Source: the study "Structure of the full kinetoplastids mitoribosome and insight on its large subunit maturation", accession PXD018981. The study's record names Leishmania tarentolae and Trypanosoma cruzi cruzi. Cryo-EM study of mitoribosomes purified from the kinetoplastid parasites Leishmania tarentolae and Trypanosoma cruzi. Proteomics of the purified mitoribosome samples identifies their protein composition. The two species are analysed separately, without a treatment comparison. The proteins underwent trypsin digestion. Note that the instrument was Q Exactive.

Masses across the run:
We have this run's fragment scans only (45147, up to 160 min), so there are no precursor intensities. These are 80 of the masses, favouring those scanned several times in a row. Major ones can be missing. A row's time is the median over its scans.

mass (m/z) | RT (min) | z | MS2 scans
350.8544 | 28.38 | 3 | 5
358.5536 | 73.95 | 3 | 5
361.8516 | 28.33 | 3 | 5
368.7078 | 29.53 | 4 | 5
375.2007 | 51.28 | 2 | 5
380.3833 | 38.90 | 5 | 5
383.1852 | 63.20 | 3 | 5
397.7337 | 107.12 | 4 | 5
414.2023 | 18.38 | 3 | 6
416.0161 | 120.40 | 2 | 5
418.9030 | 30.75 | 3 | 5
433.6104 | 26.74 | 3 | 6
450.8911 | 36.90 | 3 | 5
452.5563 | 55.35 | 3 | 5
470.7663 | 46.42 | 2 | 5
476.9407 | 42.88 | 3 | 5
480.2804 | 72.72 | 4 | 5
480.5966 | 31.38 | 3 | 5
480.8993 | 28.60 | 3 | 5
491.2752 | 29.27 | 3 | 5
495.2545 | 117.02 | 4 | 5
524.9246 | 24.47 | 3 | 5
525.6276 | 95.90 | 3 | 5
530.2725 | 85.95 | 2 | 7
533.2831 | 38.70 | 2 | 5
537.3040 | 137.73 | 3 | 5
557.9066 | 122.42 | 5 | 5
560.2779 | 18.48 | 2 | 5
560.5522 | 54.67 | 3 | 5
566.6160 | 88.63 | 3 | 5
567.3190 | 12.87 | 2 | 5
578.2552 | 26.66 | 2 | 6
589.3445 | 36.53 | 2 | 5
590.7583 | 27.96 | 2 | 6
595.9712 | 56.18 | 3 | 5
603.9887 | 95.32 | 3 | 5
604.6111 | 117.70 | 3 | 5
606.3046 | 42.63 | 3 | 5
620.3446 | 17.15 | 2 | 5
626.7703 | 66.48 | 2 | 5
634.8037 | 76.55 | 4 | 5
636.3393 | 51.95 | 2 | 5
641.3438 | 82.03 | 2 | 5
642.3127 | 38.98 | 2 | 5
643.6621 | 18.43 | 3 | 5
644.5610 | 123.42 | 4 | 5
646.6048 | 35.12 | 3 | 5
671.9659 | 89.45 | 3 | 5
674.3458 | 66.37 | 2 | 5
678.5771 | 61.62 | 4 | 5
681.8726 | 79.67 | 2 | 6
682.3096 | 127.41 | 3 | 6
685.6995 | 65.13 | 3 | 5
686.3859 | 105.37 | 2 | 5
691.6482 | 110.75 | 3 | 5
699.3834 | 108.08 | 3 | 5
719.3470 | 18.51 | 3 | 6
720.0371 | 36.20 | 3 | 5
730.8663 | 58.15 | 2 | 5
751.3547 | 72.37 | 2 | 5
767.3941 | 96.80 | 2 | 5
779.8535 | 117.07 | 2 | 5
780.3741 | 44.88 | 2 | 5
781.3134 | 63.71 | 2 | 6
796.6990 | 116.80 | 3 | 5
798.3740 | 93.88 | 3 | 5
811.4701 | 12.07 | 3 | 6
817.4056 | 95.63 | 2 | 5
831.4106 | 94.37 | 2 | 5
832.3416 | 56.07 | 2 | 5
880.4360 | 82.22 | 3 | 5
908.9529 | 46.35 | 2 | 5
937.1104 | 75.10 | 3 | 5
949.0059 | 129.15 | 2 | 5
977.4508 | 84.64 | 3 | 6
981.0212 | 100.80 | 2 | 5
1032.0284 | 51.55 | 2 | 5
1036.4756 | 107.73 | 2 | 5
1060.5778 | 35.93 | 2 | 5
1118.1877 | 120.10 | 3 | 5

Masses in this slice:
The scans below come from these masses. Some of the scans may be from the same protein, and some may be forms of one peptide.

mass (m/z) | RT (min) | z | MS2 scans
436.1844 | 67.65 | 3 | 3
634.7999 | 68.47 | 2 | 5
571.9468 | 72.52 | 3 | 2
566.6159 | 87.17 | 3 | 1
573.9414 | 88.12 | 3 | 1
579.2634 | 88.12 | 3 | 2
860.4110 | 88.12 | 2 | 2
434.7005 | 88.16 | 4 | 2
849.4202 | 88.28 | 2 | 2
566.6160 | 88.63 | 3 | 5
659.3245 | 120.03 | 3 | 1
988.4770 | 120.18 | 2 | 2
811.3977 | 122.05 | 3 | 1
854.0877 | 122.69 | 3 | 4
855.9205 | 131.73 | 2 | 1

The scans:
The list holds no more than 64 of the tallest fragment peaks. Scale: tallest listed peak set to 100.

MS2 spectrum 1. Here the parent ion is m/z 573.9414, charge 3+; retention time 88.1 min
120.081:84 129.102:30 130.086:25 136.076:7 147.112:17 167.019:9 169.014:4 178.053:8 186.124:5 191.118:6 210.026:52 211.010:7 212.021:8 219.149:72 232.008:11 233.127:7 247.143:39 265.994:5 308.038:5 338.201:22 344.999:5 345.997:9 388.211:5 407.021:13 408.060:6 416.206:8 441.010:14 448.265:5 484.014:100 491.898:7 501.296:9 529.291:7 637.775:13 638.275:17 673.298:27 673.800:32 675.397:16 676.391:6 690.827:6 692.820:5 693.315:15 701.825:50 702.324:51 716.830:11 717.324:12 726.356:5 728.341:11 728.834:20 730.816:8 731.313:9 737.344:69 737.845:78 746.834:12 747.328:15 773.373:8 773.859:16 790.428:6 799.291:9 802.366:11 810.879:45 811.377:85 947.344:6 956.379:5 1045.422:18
Ions assigned:
ion	m/z
y_1	147.112
y_4	448.265
y_6	675.397
y_6(2+)	338.201
y_7	790.428
y_12(2+)	701.825
y_13(2+)	737.344
y_13(3+)	491.898
y_14(2+)	810.879
b_2	247.143
b_9	1045.422
b_13(2+)	730.816
y_1-H2O	129.102
y_1-NH3	130.086
y_12-H2O(2+)	692.820
y_12-NH3(2+)	693.315
y_13-H2O(2+)	728.341
y_13-NH3(2+)	728.834
y_14-NH3(2+)	802.366
a_2	219.149
internal-ARGM	416.206
Imm-F	120.081
Imm-Y	136.076
y_12(2+) isotope	702.324
b_13(2+) isotope	731.313
y_13(2+) isotope	737.845
y_14(2+) isotope	811.377
Match: VFAPYNSEDARGMIK, carrying a sodium ion in place of a proton (+21.982 Da) at an undetermined site (90%)
Protein: Pyruvate dehydrogenase E1 component subunit beta (C3747_20g79, A0A2V2XA32, Trypanosoma cruzi)

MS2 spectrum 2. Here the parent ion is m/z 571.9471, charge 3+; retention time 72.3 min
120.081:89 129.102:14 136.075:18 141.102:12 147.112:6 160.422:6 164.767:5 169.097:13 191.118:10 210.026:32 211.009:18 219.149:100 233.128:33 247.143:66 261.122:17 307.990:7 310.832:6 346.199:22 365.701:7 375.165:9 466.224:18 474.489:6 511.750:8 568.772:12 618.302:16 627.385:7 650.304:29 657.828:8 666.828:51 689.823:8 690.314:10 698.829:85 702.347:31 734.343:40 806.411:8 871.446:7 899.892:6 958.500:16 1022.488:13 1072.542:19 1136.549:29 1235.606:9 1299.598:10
Compared with scan 1, the neutral mass is about 5.98 Da lighter. The peaks in common include scan 1's b_2 and y_1. Shifted by that mass, divided by the ion's charge: scan 1's y_12(2+) to 698.829, y_13(2+) to 734.343.
Ions assigned:
ion	m/z
y_1	147.112
y_6(2+)	346.199
y_7	806.411
y_9	1022.488
y_9(2+)	511.750
y_10	1136.549
y_10(2+)	568.772
y_11	1299.598
y_11(2+)	650.304
y_12(2+)	698.829
y_12(3+)	466.224
y_13(2+)	734.343
b_2	247.143
y_1-H2O	129.102
y_9-CH4SO	958.500
y_10-CH4SO	1072.542
y_11-CH4SO	1235.606
y_11-CH4SO(2+)	618.302
y_12-CH4SO(2+)	666.828
y_12-H2O(2+)	689.823
y_12-NH3(2+)	690.314
y_13-CH4SO(2+)	702.347
a_2	219.149
internal-AP-CO	141.102
internal-AP	169.097
internal-PY-CO	233.128
internal-PY	261.122
internal-PYN	375.165
Imm-F	120.081
Imm-Y	136.075
Match: VFAPYNSEDARGM[Oxidation]IK (99%)
Protein: Pyruvate dehydrogenase E1 component subunit beta (C3747_20g79, A0A2V2XA32, Trypanosoma cruzi)

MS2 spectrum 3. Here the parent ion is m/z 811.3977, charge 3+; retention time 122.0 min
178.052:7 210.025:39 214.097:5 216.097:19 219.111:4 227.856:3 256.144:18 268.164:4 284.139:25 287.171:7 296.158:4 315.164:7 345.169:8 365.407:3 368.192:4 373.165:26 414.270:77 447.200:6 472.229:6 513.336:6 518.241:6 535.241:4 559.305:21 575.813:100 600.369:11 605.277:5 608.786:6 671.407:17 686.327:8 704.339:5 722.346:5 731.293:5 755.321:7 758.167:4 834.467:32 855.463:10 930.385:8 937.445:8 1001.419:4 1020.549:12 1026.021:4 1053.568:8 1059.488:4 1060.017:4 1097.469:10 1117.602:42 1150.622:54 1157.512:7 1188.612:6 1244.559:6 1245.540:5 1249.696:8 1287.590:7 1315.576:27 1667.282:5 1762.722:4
Ions assigned:
ion	m/z
y_4	414.270
y_5	513.336
y_6	600.369
y_7	671.407
y_8	834.467
y_9	1020.549
y_10	1117.602
y_10(2+)	559.305
b_3	216.097
b_4	315.164
b_8	722.346
b_10	937.445
b_11	1097.469
b_12	1244.559
b_13	1315.576
b_5-H2O	368.192
b_8-H2O	704.339
a_4	287.171
a_13	1287.590
internal-FA	219.111
internal-PW-CO	256.144
internal-PGL	268.164
internal-PW	284.139
internal-PWY	447.200
internal-APWY	518.241
Match: SAGVAAQHSQC[Carbamidomethyl]FAPWYASVPGLK (99%)
Protein: Pyruvate dehydrogenase E1 component subunit beta (C3747_20g79, A0A2V2XA32, Trypanosoma cruzi)

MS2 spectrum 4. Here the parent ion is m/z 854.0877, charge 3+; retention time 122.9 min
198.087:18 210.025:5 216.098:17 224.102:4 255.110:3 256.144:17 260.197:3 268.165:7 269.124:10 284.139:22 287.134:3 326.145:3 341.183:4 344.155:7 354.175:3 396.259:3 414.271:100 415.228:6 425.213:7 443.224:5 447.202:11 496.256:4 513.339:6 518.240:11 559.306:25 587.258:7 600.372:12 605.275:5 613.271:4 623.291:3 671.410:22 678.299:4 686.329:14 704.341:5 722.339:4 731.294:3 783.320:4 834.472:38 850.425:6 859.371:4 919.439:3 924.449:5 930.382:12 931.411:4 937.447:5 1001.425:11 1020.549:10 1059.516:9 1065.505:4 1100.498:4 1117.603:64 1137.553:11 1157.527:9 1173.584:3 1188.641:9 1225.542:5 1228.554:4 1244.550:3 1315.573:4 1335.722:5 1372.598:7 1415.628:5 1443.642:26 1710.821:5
Compared with scan 3, this peptide measures about 128.07 Da heavier. Recurring here: that scan's y_4, y_5, y_6, y_7, y_8, y_9, y_10 and y_10(2+). Moved by the same mass: that scan's b_4 to 443.224 (b_6 here), b_8 to 850.425 (b_10 here), b_10 to 1065.505 (b_12 here), b_11 to 1225.542 (b_13 here), b_13 to 1443.642 (b_15 here).
Ions assigned:
ion	m/z
y_2	260.197
y_4	414.271
y_5	513.339
y_6	600.372
y_7	671.410
y_8	834.472
y_9	1020.549
y_10	1117.603
y_10(2+)	559.306
y_11	1188.641
y_12	1335.722
y_15	1710.821
y_16(2+)	924.449
y_19(2+)	1059.516
y_21(2+)	1137.553
b_3	216.098
b_4	287.134
b_5	344.155
b_6	443.224
b_10	850.425
b_11	937.447
b_12	1065.505
b_13	1225.542
b_13(2+)	613.271
b_14	1372.598
b_15	1443.642
y_4-H2O	396.259
b_3-H2O	198.087
b_4-H2O	269.124
b_5-H2O	326.145
b_6-H2O	425.213
b_7-H2O	496.256
b_11-H2O	919.439
b_14-NH3(2+)	678.299
a_6	415.228
internal-PW-CO	256.144
internal-PGL	268.165
internal-PW	284.139
internal-SVPG	341.183
internal-PWY	447.202
internal-APWY	518.240
internal-PWYAS	605.275
internal-PWYASV	704.341
Match: GASAGVAAQHSQC[Carbamidomethyl]FAPWYASVPGLK (99%)
Protein: Pyruvate dehydrogenase E1 component subunit beta (C3747_20g79, A0A2V2XA32, Trypanosoma cruzi)

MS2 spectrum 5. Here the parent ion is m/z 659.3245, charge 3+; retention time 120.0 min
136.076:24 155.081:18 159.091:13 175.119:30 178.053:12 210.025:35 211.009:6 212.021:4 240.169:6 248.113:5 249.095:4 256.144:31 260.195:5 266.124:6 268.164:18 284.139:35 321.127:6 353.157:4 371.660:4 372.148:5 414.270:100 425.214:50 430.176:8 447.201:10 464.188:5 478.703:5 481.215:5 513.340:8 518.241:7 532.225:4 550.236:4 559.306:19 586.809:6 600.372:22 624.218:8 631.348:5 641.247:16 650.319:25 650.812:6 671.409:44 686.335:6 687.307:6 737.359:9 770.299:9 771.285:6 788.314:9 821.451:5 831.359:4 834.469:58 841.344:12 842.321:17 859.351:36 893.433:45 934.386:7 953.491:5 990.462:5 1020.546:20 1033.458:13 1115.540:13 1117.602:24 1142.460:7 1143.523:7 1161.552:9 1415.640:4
Against scan 3, the neutral mass is about 456.22 Da lighter. Recurring here: scan 3's y_4, y_5, y_6, y_7, y_8, y_9, y_10 and y_10(2+). Shifted by that mass: that scan's b_8 to 266.124 (b_2 here), b_10 to 481.215 (b_4 here), b_11 to 641.247 (b_5 here), b_13 to 859.351 (b_7 here).
Ions assigned:
ion	m/z
y_2	260.195
y_4	414.270
y_5	513.340
y_6	600.372
y_7	671.409
y_8	834.469
y_9	1020.546
y_10	1117.602
y_10(2+)	559.306
b_2	266.124
b_3	353.157
b_4	481.215
b_5	641.247
b_5(2+)	321.127
b_6	788.314
b_7	859.351
b_7(2+)	430.176
b_8(2+)	478.703
b_2-H2O	248.113
b_2-NH3	249.095
b_4-NH3	464.188
b_5-NH3	624.218
b_6-H2O	770.299
b_6-NH3	771.285
b_7-H2O	841.344
b_7-NH3	842.321
a_7	831.359
internal-PG	155.081
internal-PW-CO	256.144
internal-PGL	268.164
internal-PW	284.139
internal-PWY	447.201
internal-APWY	518.241
Imm-Y	136.076
Imm-W	159.091
Match: QHSQC[Carbamidomethyl]FAPWYASVPGLK (99%)
Protein: Pyruvate dehydrogenase E1 component subunit beta (C3747_20g79, A0A2V2XA32, Trypanosoma cruzi)

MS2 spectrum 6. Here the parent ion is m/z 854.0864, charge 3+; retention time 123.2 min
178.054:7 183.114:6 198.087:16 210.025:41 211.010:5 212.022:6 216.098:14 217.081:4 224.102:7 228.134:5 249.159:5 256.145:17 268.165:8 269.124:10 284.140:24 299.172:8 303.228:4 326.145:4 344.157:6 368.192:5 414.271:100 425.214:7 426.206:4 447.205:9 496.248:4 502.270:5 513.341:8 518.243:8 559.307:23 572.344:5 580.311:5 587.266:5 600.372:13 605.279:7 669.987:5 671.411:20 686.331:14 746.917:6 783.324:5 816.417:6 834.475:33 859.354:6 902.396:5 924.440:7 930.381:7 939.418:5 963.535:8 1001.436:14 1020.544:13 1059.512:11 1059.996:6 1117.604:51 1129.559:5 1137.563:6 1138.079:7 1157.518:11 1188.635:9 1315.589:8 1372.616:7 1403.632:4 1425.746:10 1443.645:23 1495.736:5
The same precursor as scan 4 and at about the same time. Shared peaks include that scan's y_8, y_9, y_10, y_10(2+), y_11, y_16(2+), y_19(2+) and y_21(2+).
Ions assigned:
ion	m/z
y_4	414.271
y_5	513.341
y_6	600.372
y_7	671.411
y_8	834.475
y_9	1020.544
y_10	1117.604
y_10(2+)	559.307
y_11	1188.635
y_13	1495.736
y_16(2+)	924.440
y_19(2+)	1059.512
y_21(2+)	1137.563
b_3	216.098
b_5	344.157
b_14	1372.616
b_15	1443.645
y_9-NH3(2+)	502.270
b_3-H2O	198.087
b_4-H2O	269.124
b_5-H2O	326.145
b_6-H2O	425.214
b_7-H2O	496.248
internal-AGV	228.134
internal-PW-CO	256.145
internal-PGL	268.165
internal-PW	284.140
internal-AGVA	299.172
internal-PWY	447.205
internal-APWY	518.243
Match: GASAGVAAQHSQC[Carbamidomethyl]FAPWYASVPGLK (99%)
Protein: Pyruvate dehydrogenase E1 component subunit beta (C3747_20g79, A0A2V2XA32, Trypanosoma cruzi)

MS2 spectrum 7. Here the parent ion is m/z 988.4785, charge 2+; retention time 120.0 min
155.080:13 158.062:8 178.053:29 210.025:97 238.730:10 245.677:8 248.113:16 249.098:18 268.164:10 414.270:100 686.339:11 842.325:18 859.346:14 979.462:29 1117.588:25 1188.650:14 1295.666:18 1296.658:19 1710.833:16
The same neutral mass as scan 5, at another charge and at about the same time. The peaks in common include scan 5's b_7, y_4 and y_10.
Ions assigned:
ion	m/z
y_4	414.270
y_10	1117.588
y_11	1188.650
y_15	1710.833
b_7	859.346
b_2-H2O	248.113
b_2-NH3	249.098
b_7-NH3	842.325
p-H2O(2+)	979.462
internal-PG	155.080
internal-PGL	268.164
Match: QHSQC[Carbamidomethyl]FAPWYASVPGLK (90%)
Protein: Pyruvate dehydrogenase E1 component subunit beta (C3747_20g79, A0A2V2XA32, Trypanosoma cruzi)

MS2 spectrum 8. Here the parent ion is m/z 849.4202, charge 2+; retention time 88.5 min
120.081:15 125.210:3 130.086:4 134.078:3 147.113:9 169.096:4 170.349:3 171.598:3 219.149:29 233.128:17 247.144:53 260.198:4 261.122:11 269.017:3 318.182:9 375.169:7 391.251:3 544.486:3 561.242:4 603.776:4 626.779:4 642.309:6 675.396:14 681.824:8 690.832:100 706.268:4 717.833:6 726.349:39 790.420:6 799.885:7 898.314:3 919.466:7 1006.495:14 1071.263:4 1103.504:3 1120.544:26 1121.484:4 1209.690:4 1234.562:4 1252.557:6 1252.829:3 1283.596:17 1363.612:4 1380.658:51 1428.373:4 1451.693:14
Compared with scan 2, the neutral mass is about 15.99 Da lighter. Recurring here: scan 2's b_2 and y_1. Moved by the same mass, divided by the ion's charge: scan 2's y_7 to 790.420, y_9 to 1006.495, y_10 to 1120.544, y_11 to 1283.596, y_11(2+) to 642.309.
Ions assigned:
ion	m/z
y_1	147.113
y_2	260.198
y_6	675.396
y_7	790.420
y_8	919.466
y_9	1006.495
y_10	1120.544
y_11	1283.596
y_11(2+)	642.309
y_12	1380.658
y_12(2+)	690.832
y_13	1451.693
y_13(2+)	726.349
y_14(2+)	799.885
b_2	247.144
b_3	318.182
y_1-NH3	130.086
y_10-NH3	1103.504
y_12-H2O(2+)	681.824
y_13-NH3(2+)	717.833
a_2	219.149
internal-AP	169.096
internal-PY-CO	233.128
internal-PY	261.122
internal-PYN	375.169
internal-PYNSED	706.268
Imm-F	120.081
Match: VFAPYNSEDARGMIK (99%)
Protein: Pyruvate dehydrogenase E1 component subunit beta (C3747_20g79, A0A2V2XA32, Trypanosoma cruzi)

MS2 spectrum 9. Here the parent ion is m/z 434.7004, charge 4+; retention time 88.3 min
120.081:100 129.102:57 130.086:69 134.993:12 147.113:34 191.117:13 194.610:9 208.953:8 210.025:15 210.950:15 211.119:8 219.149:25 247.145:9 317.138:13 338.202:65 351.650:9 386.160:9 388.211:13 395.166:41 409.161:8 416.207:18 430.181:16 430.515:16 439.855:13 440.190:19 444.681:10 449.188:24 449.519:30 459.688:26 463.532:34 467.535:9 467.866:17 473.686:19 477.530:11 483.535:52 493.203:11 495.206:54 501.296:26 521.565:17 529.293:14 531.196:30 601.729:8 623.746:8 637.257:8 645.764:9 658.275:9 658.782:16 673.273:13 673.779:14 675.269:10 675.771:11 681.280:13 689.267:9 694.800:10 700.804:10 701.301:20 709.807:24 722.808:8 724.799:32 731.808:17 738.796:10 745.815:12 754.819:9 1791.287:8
Ions assigned:
ion	m/z
y_1	147.113
y_6(2+)	338.202
y_12(2+)	709.807
b_2	247.145
b_12(2+)	673.273
b_13(2+)	738.796
y_1-H2O	129.102
y_1-NH3	130.086
y_12-H2O(2+)	700.804
y_12-NH3(2+)	701.301
a_2	219.149
internal-ARGM	416.207
Imm-F	120.081
b_12(2+) isotope	673.779
Match: VFAPYNSEDARGMIK plus a calcium ion in place of two protons (+37.947 Da), site not determined (40%)
Protein: Pyruvate dehydrogenase E1 component subunit beta (C3747_20g79, A0A2V2XA32, Trypanosoma cruzi), if the peptide is right

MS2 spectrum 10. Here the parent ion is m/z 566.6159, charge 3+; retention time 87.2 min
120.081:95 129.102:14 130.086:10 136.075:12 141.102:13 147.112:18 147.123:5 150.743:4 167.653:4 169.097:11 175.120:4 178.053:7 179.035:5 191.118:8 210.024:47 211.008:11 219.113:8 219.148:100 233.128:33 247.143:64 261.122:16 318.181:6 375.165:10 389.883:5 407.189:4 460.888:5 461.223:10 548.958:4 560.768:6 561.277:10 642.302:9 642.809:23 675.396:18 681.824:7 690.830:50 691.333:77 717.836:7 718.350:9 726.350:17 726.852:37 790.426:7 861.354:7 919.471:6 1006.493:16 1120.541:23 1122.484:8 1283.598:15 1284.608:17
The same neutral mass as scan 8, in a different charge state. Shared peaks include scan 8's y_7, y_8, y_9, y_10, y_11, y_11(2+), y_12(2+) and y_13(2+).
Ions assigned:
ion	m/z
y_1	147.112
y_6	675.396
y_7	790.426
y_8	919.471
y_9	1006.493
y_10	1120.541
y_10(2+)	560.768
y_11	1283.598
y_11(2+)	642.302
y_12(2+)	690.830
y_12(3+)	460.888
y_13(2+)	726.350
b_2	247.143
b_3	318.181
y_1-H2O	129.102
y_1-NH3	130.086
y_12-H2O(2+)	681.824
y_13-NH3(2+)	717.836
a_2	219.148
internal-AP-CO	141.102
internal-AP	169.097
internal-FA-CO	191.118
internal-FA	219.113
internal-PY-CO	233.128
internal-PY	261.122
internal-PYN	375.165
Imm-F	120.081
Imm-Y	136.075
y_12(2+) isotope	691.333
y_11 isotope	1284.608
Match: VFAPYNSEDARGMIK (99%)
Protein: Pyruvate dehydrogenase E1 component subunit beta (C3747_20g79, A0A2V2XA32, Trypanosoma cruzi)

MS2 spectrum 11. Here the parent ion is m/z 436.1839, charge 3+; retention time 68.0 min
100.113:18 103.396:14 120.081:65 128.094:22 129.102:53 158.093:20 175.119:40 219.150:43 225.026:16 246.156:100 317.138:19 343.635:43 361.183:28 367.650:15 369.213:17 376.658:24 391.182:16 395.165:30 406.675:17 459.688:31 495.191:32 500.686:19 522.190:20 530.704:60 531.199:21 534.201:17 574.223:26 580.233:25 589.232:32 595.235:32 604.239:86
Ions assigned:
ion	m/z
y_1	175.119
y_2	246.156
y_3	361.183
y_9(2+)	530.704
y_10(2+)	604.239
y_1-NH3	158.093
y_9-NH3(2+)	522.190
y_10-H2O(2+)	595.235
a_2	219.150
Imm-F	120.081
Match: VFAPYNSEDAR with a calcium ion in place of two protons (+37.947 Da) (unlocalised) (90%)
Protein: Pyruvate dehydrogenase E1 component subunit beta (C3747_20g79, A0A2V2XA32, Trypanosoma cruzi)

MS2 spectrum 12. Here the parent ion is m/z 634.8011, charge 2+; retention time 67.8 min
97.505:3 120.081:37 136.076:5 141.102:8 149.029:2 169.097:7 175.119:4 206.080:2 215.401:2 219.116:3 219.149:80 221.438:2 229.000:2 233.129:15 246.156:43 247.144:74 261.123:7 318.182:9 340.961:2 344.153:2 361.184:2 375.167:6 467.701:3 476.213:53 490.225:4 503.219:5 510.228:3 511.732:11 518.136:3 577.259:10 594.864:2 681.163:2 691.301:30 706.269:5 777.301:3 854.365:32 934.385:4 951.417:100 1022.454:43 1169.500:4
Against scan 11, this peptide measures about 37.94 Da lighter. The peaks in common include scan 11's y_1, y_2 and y_3. Moved by the same mass, divided by the ion's charge: scan 11's y_9(2+) to 511.732.
Ions assigned:
ion	m/z
y_1	175.119
y_2	246.156
y_3	361.184
y_4	490.225
y_5	577.259
y_6	691.301
y_7	854.365
y_8	951.417
y_8(2+)	476.213
y_9	1022.454
y_9(2+)	511.732
b_2	247.144
b_3	318.182
y_3-NH3	344.153
y_8-NH3	934.385
y_8-NH3(2+)	467.701
y_9-NH3(2+)	503.219
a_2	219.149
internal-AP-CO	141.102
internal-AP	169.097
internal-PY-CO	233.129
internal-PY	261.123
internal-PYN	375.167
internal-PYNSED	706.269
Imm-F	120.081
Imm-Y	136.076
Match: VFAPYNSEDAR (99%)
Protein: Pyruvate dehydrogenase E1 component subunit beta (C3747_20g79, A0A2V2XA32, Trypanosoma cruzi)

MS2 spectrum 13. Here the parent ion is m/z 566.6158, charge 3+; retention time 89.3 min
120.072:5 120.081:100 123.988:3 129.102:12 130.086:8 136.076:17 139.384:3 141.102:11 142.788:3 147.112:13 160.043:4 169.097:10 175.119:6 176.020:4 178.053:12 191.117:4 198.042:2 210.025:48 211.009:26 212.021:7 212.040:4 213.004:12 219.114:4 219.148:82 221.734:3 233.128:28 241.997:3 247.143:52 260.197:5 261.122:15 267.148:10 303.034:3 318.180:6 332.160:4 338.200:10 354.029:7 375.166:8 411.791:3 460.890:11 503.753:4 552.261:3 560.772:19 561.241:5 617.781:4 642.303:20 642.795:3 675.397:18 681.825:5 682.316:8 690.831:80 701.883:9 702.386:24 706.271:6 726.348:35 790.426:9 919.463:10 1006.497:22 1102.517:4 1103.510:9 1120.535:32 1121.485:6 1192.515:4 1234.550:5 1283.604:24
The same neutral mass as scan 8, in a different charge state. Shared peaks include that scan's y_7, y_8, y_9, y_10, y_11, y_11(2+), y_12(2+) and y_13(2+).
Ions assigned:
ion	m/z
y_1	147.112
y_2	260.197
y_6	675.397
y_6(2+)	338.200
y_7	790.426
y_8	919.463
y_9	1006.497
y_9(2+)	503.753
y_10	1120.535
y_10(2+)	560.772
y_11	1283.604
y_11(2+)	642.303
y_12(2+)	690.831
y_12(3+)	460.890
y_13(2+)	726.348
b_2	247.143
b_3	318.180
y_1-H2O	129.102
y_1-NH3	130.086
y_10-H2O	1102.517
y_10-NH3	1103.510
y_10-NH3(2+)	552.261
y_12-H2O(2+)	681.825
y_12-NH3(2+)	682.316
a_2	219.148
internal-AP-CO	141.102
internal-AP	169.097
internal-PY-CO	233.128
internal-PY	261.122
internal-APY	332.160
internal-PYN	375.166
Imm-F	120.081
Imm-Y	136.076
Match: VFAPYNSEDARGMIK (99%)
Protein: Pyruvate dehydrogenase E1 component subunit beta (C3747_20g79, A0A2V2XA32, Trypanosoma cruzi)

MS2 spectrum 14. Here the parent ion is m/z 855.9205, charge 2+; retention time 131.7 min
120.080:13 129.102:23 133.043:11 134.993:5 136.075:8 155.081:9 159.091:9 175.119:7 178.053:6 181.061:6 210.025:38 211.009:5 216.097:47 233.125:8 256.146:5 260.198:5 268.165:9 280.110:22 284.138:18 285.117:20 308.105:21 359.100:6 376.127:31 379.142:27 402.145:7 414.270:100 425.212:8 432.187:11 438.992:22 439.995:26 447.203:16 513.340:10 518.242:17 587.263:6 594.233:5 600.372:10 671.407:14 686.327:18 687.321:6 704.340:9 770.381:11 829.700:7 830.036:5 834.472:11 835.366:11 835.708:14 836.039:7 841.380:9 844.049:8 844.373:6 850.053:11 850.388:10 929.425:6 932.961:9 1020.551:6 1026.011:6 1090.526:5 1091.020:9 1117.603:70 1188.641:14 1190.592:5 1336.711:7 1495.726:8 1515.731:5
Compared with scan 7, the neutral mass is about 265.12 Da lighter. The peaks in common include scan 7's y_4, y_10 and y_11. Moved by the same mass: scan 7's b_7 to 594.233 (b_5 here).
Ions assigned:
ion	m/z
y_2	260.198
y_4	414.270
y_5	513.340
y_6	600.372
y_7	671.407
y_8	834.472
y_9	1020.551
y_10	1117.603
y_11	1188.641
y_13	1495.726
b_2	216.097
b_3	376.127
b_5	594.233
y_1-H2O	129.102
b_3-NH3	359.100
internal-PG	155.081
internal-PW-CO	256.146
internal-PGL	268.165
internal-C[Carbamidomethyl]F-CO	280.110
internal-PW	284.138
internal-C[Carbamidomethyl]F	308.105
internal-C[Carbamidomethyl]FA	379.142
internal-PWY	447.203
internal-APWY	518.242
internal-PWYASV	704.340
Imm-F	120.080
Imm-C(cam)	133.043
Imm-Y	136.075
Imm-W	159.091
Match: SQC[Carbamidomethyl]FAPWYASVPGLK (99%)
Protein: Pyruvate dehydrogenase E1 component subunit beta (C3747_20g79, A0A2V2XA32, Trypanosoma cruzi)

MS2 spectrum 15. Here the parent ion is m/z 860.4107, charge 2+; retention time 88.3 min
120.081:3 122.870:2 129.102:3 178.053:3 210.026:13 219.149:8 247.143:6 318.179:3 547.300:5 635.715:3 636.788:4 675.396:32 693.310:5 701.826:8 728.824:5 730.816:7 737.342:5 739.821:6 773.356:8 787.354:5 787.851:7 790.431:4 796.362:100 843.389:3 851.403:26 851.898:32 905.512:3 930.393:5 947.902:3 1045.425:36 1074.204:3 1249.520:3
The same neutral mass as scan 1, in a different charge state and at about the same time. The peaks in common include scan 1's b_2, b_9, b_13(2+), y_6, y_7, y_12(2+) and y_13(2+).
Ions assigned:
ion	m/z
y_6	675.396
y_7	790.431
y_12(2+)	701.826
y_13(2+)	737.342
b_2	247.143
b_3	318.179
b_8	930.393
b_9	1045.425
b_11(2+)	636.788
b_13(2+)	730.816
b_14(2+)	787.354
y_1-H2O	129.102
y_12-NH3(2+)	693.310
y_13-NH3(2+)	728.824
a_2	219.149
p-H2O(2+)	851.403
p-NH3(2+)	851.898
Imm-F	120.081
b_14(2+) isotope	787.851
Match: VFAPYNSEDARGMIK, carrying a sodium ion in place of a proton (+21.982 Da) at an undetermined site (90%)
Protein: Pyruvate dehydrogenase E1 component subunit beta (C3747_20g79, A0A2V2XA32, Trypanosoma cruzi)

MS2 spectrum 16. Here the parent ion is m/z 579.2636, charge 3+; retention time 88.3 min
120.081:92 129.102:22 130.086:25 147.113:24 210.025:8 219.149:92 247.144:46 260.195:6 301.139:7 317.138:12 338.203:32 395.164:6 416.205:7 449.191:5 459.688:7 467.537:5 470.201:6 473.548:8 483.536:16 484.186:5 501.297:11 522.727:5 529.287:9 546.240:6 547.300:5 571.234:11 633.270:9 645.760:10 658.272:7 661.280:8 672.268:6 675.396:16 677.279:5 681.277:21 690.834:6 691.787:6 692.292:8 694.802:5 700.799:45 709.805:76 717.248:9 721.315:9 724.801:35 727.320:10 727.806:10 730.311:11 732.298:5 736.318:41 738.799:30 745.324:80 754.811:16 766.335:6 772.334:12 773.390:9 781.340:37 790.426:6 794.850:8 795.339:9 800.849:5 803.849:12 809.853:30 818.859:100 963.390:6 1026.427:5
Relative to scan 10, this peptide measures about 37.94 Da heavier. Recurring here: that scan's b_2, y_1, y_6 and y_7. Moved by the same mass, divided by the ion's charge: scan 10's y_11(2+) to 661.280, y_12(2+) to 709.805, y_13(2+) to 745.324.
Ions assigned:
ion	m/z
y_1	147.113
y_2	260.195
y_6	675.396
y_6(2+)	338.203
y_7	790.426
y_9(2+)	522.727
y_11(2+)	661.280
y_12(2+)	709.805
y_13(2+)	745.324
y_14(2+)	818.859
y_14(3+)	546.240
b_2	247.144
b_13(2+)	738.799
b_14(2+)	795.339
y_1-H2O	129.102
y_1-NH3	130.086
y_8-H2O(2+)	470.201
y_9-H2O	1026.427
y_10-NH3(2+)	571.234
y_12-H2O(2+)	700.799
y_13-H2O(2+)	736.318
y_14-H2O(2+)	809.853
a_2	219.149
internal-ARGM	416.205
Imm-F	120.081
Match: VFAPYNSEDARGMIK with a calcium ion in place of two protons (+37.947 Da); the site is not settled (90%)
Protein: Pyruvate dehydrogenase E1 component subunit beta (C3747_20g79, A0A2V2XA32, Trypanosoma cruzi)

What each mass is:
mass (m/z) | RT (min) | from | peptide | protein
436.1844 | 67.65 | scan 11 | VFAPYNSEDAR, carrying a calcium ion in place of two protons (+37.947 Da) at an undetermined site | Pyruvate dehydrogenase E1 component subunit beta (A0A2V2XA32)
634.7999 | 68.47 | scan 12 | VFAPYNSEDAR | Pyruvate dehydrogenase E1 component subunit beta (A0A2V2XA32)
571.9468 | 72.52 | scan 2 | VFAPYNSEDARGM[Oxidation]IK | Pyruvate dehydrogenase E1 component subunit beta (A0A2V2XA32)
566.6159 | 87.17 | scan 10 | VFAPYNSEDARGMIK | Pyruvate dehydrogenase E1 component subunit beta (A0A2V2XA32)
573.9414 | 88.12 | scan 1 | VFAPYNSEDARGMIK plus a sodium ion in place of a proton (+21.982 Da), site not determined | Pyruvate dehydrogenase E1 component subunit beta (A0A2V2XA32)
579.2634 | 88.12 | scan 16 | VFAPYNSEDARGMIK, carrying a calcium ion in place of two protons (+37.947 Da) at an undetermined site | Pyruvate dehydrogenase E1 component subunit beta (A0A2V2XA32)
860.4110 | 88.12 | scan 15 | VFAPYNSEDARGMIK plus a sodium ion in place of a proton (+21.982 Da), site not determined | Pyruvate dehydrogenase E1 component subunit beta (A0A2V2XA32)
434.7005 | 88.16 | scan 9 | VFAPYNSEDARGMIK and a calcium ion in place of two protons (+37.947 Da), position not fixed by the fragments (only a guess) | Pyruvate dehydrogenase E1 component subunit beta (A0A2V2XA32), if the peptide is right
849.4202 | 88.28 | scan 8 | VFAPYNSEDARGMIK | Pyruvate dehydrogenase E1 component subunit beta (A0A2V2XA32)
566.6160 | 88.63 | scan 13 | VFAPYNSEDARGMIK | Pyruvate dehydrogenase E1 component subunit beta (A0A2V2XA32)
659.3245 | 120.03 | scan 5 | QHSQC[Carbamidomethyl]FAPWYASVPGLK | Pyruvate dehydrogenase E1 component subunit beta (A0A2V2XA32)
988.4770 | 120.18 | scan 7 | QHSQC[Carbamidomethyl]FAPWYASVPGLK | Pyruvate dehydrogenase E1 component subunit beta (A0A2V2XA32)
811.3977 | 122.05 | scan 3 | SAGVAAQHSQC[Carbamidomethyl]FAPWYASVPGLK | Pyruvate dehydrogenase E1 component subunit beta (A0A2V2XA32)
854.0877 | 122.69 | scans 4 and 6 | GASAGVAAQHSQC[Carbamidomethyl]FAPWYASVPGLK | Pyruvate dehydrogenase E1 component subunit beta (A0A2V2XA32)
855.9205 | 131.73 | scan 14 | SQC[Carbamidomethyl]FAPWYASVPGLK | Pyruvate dehydrogenase E1 component subunit beta (A0A2V2XA32)

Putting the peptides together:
- Scans 1, 2, 3, 4, 5, 6, 7, 8, 10, 11, 12, 13, 14, 15 and 16: 6 peptides of Pyruvate dehydrogenase E1 component subunit beta (C3747_20g79, A0A2V2XA32, Trypanosoma cruzi). These scans cover residues 138-177 of its 347 residues. Scan 9 may belong here too.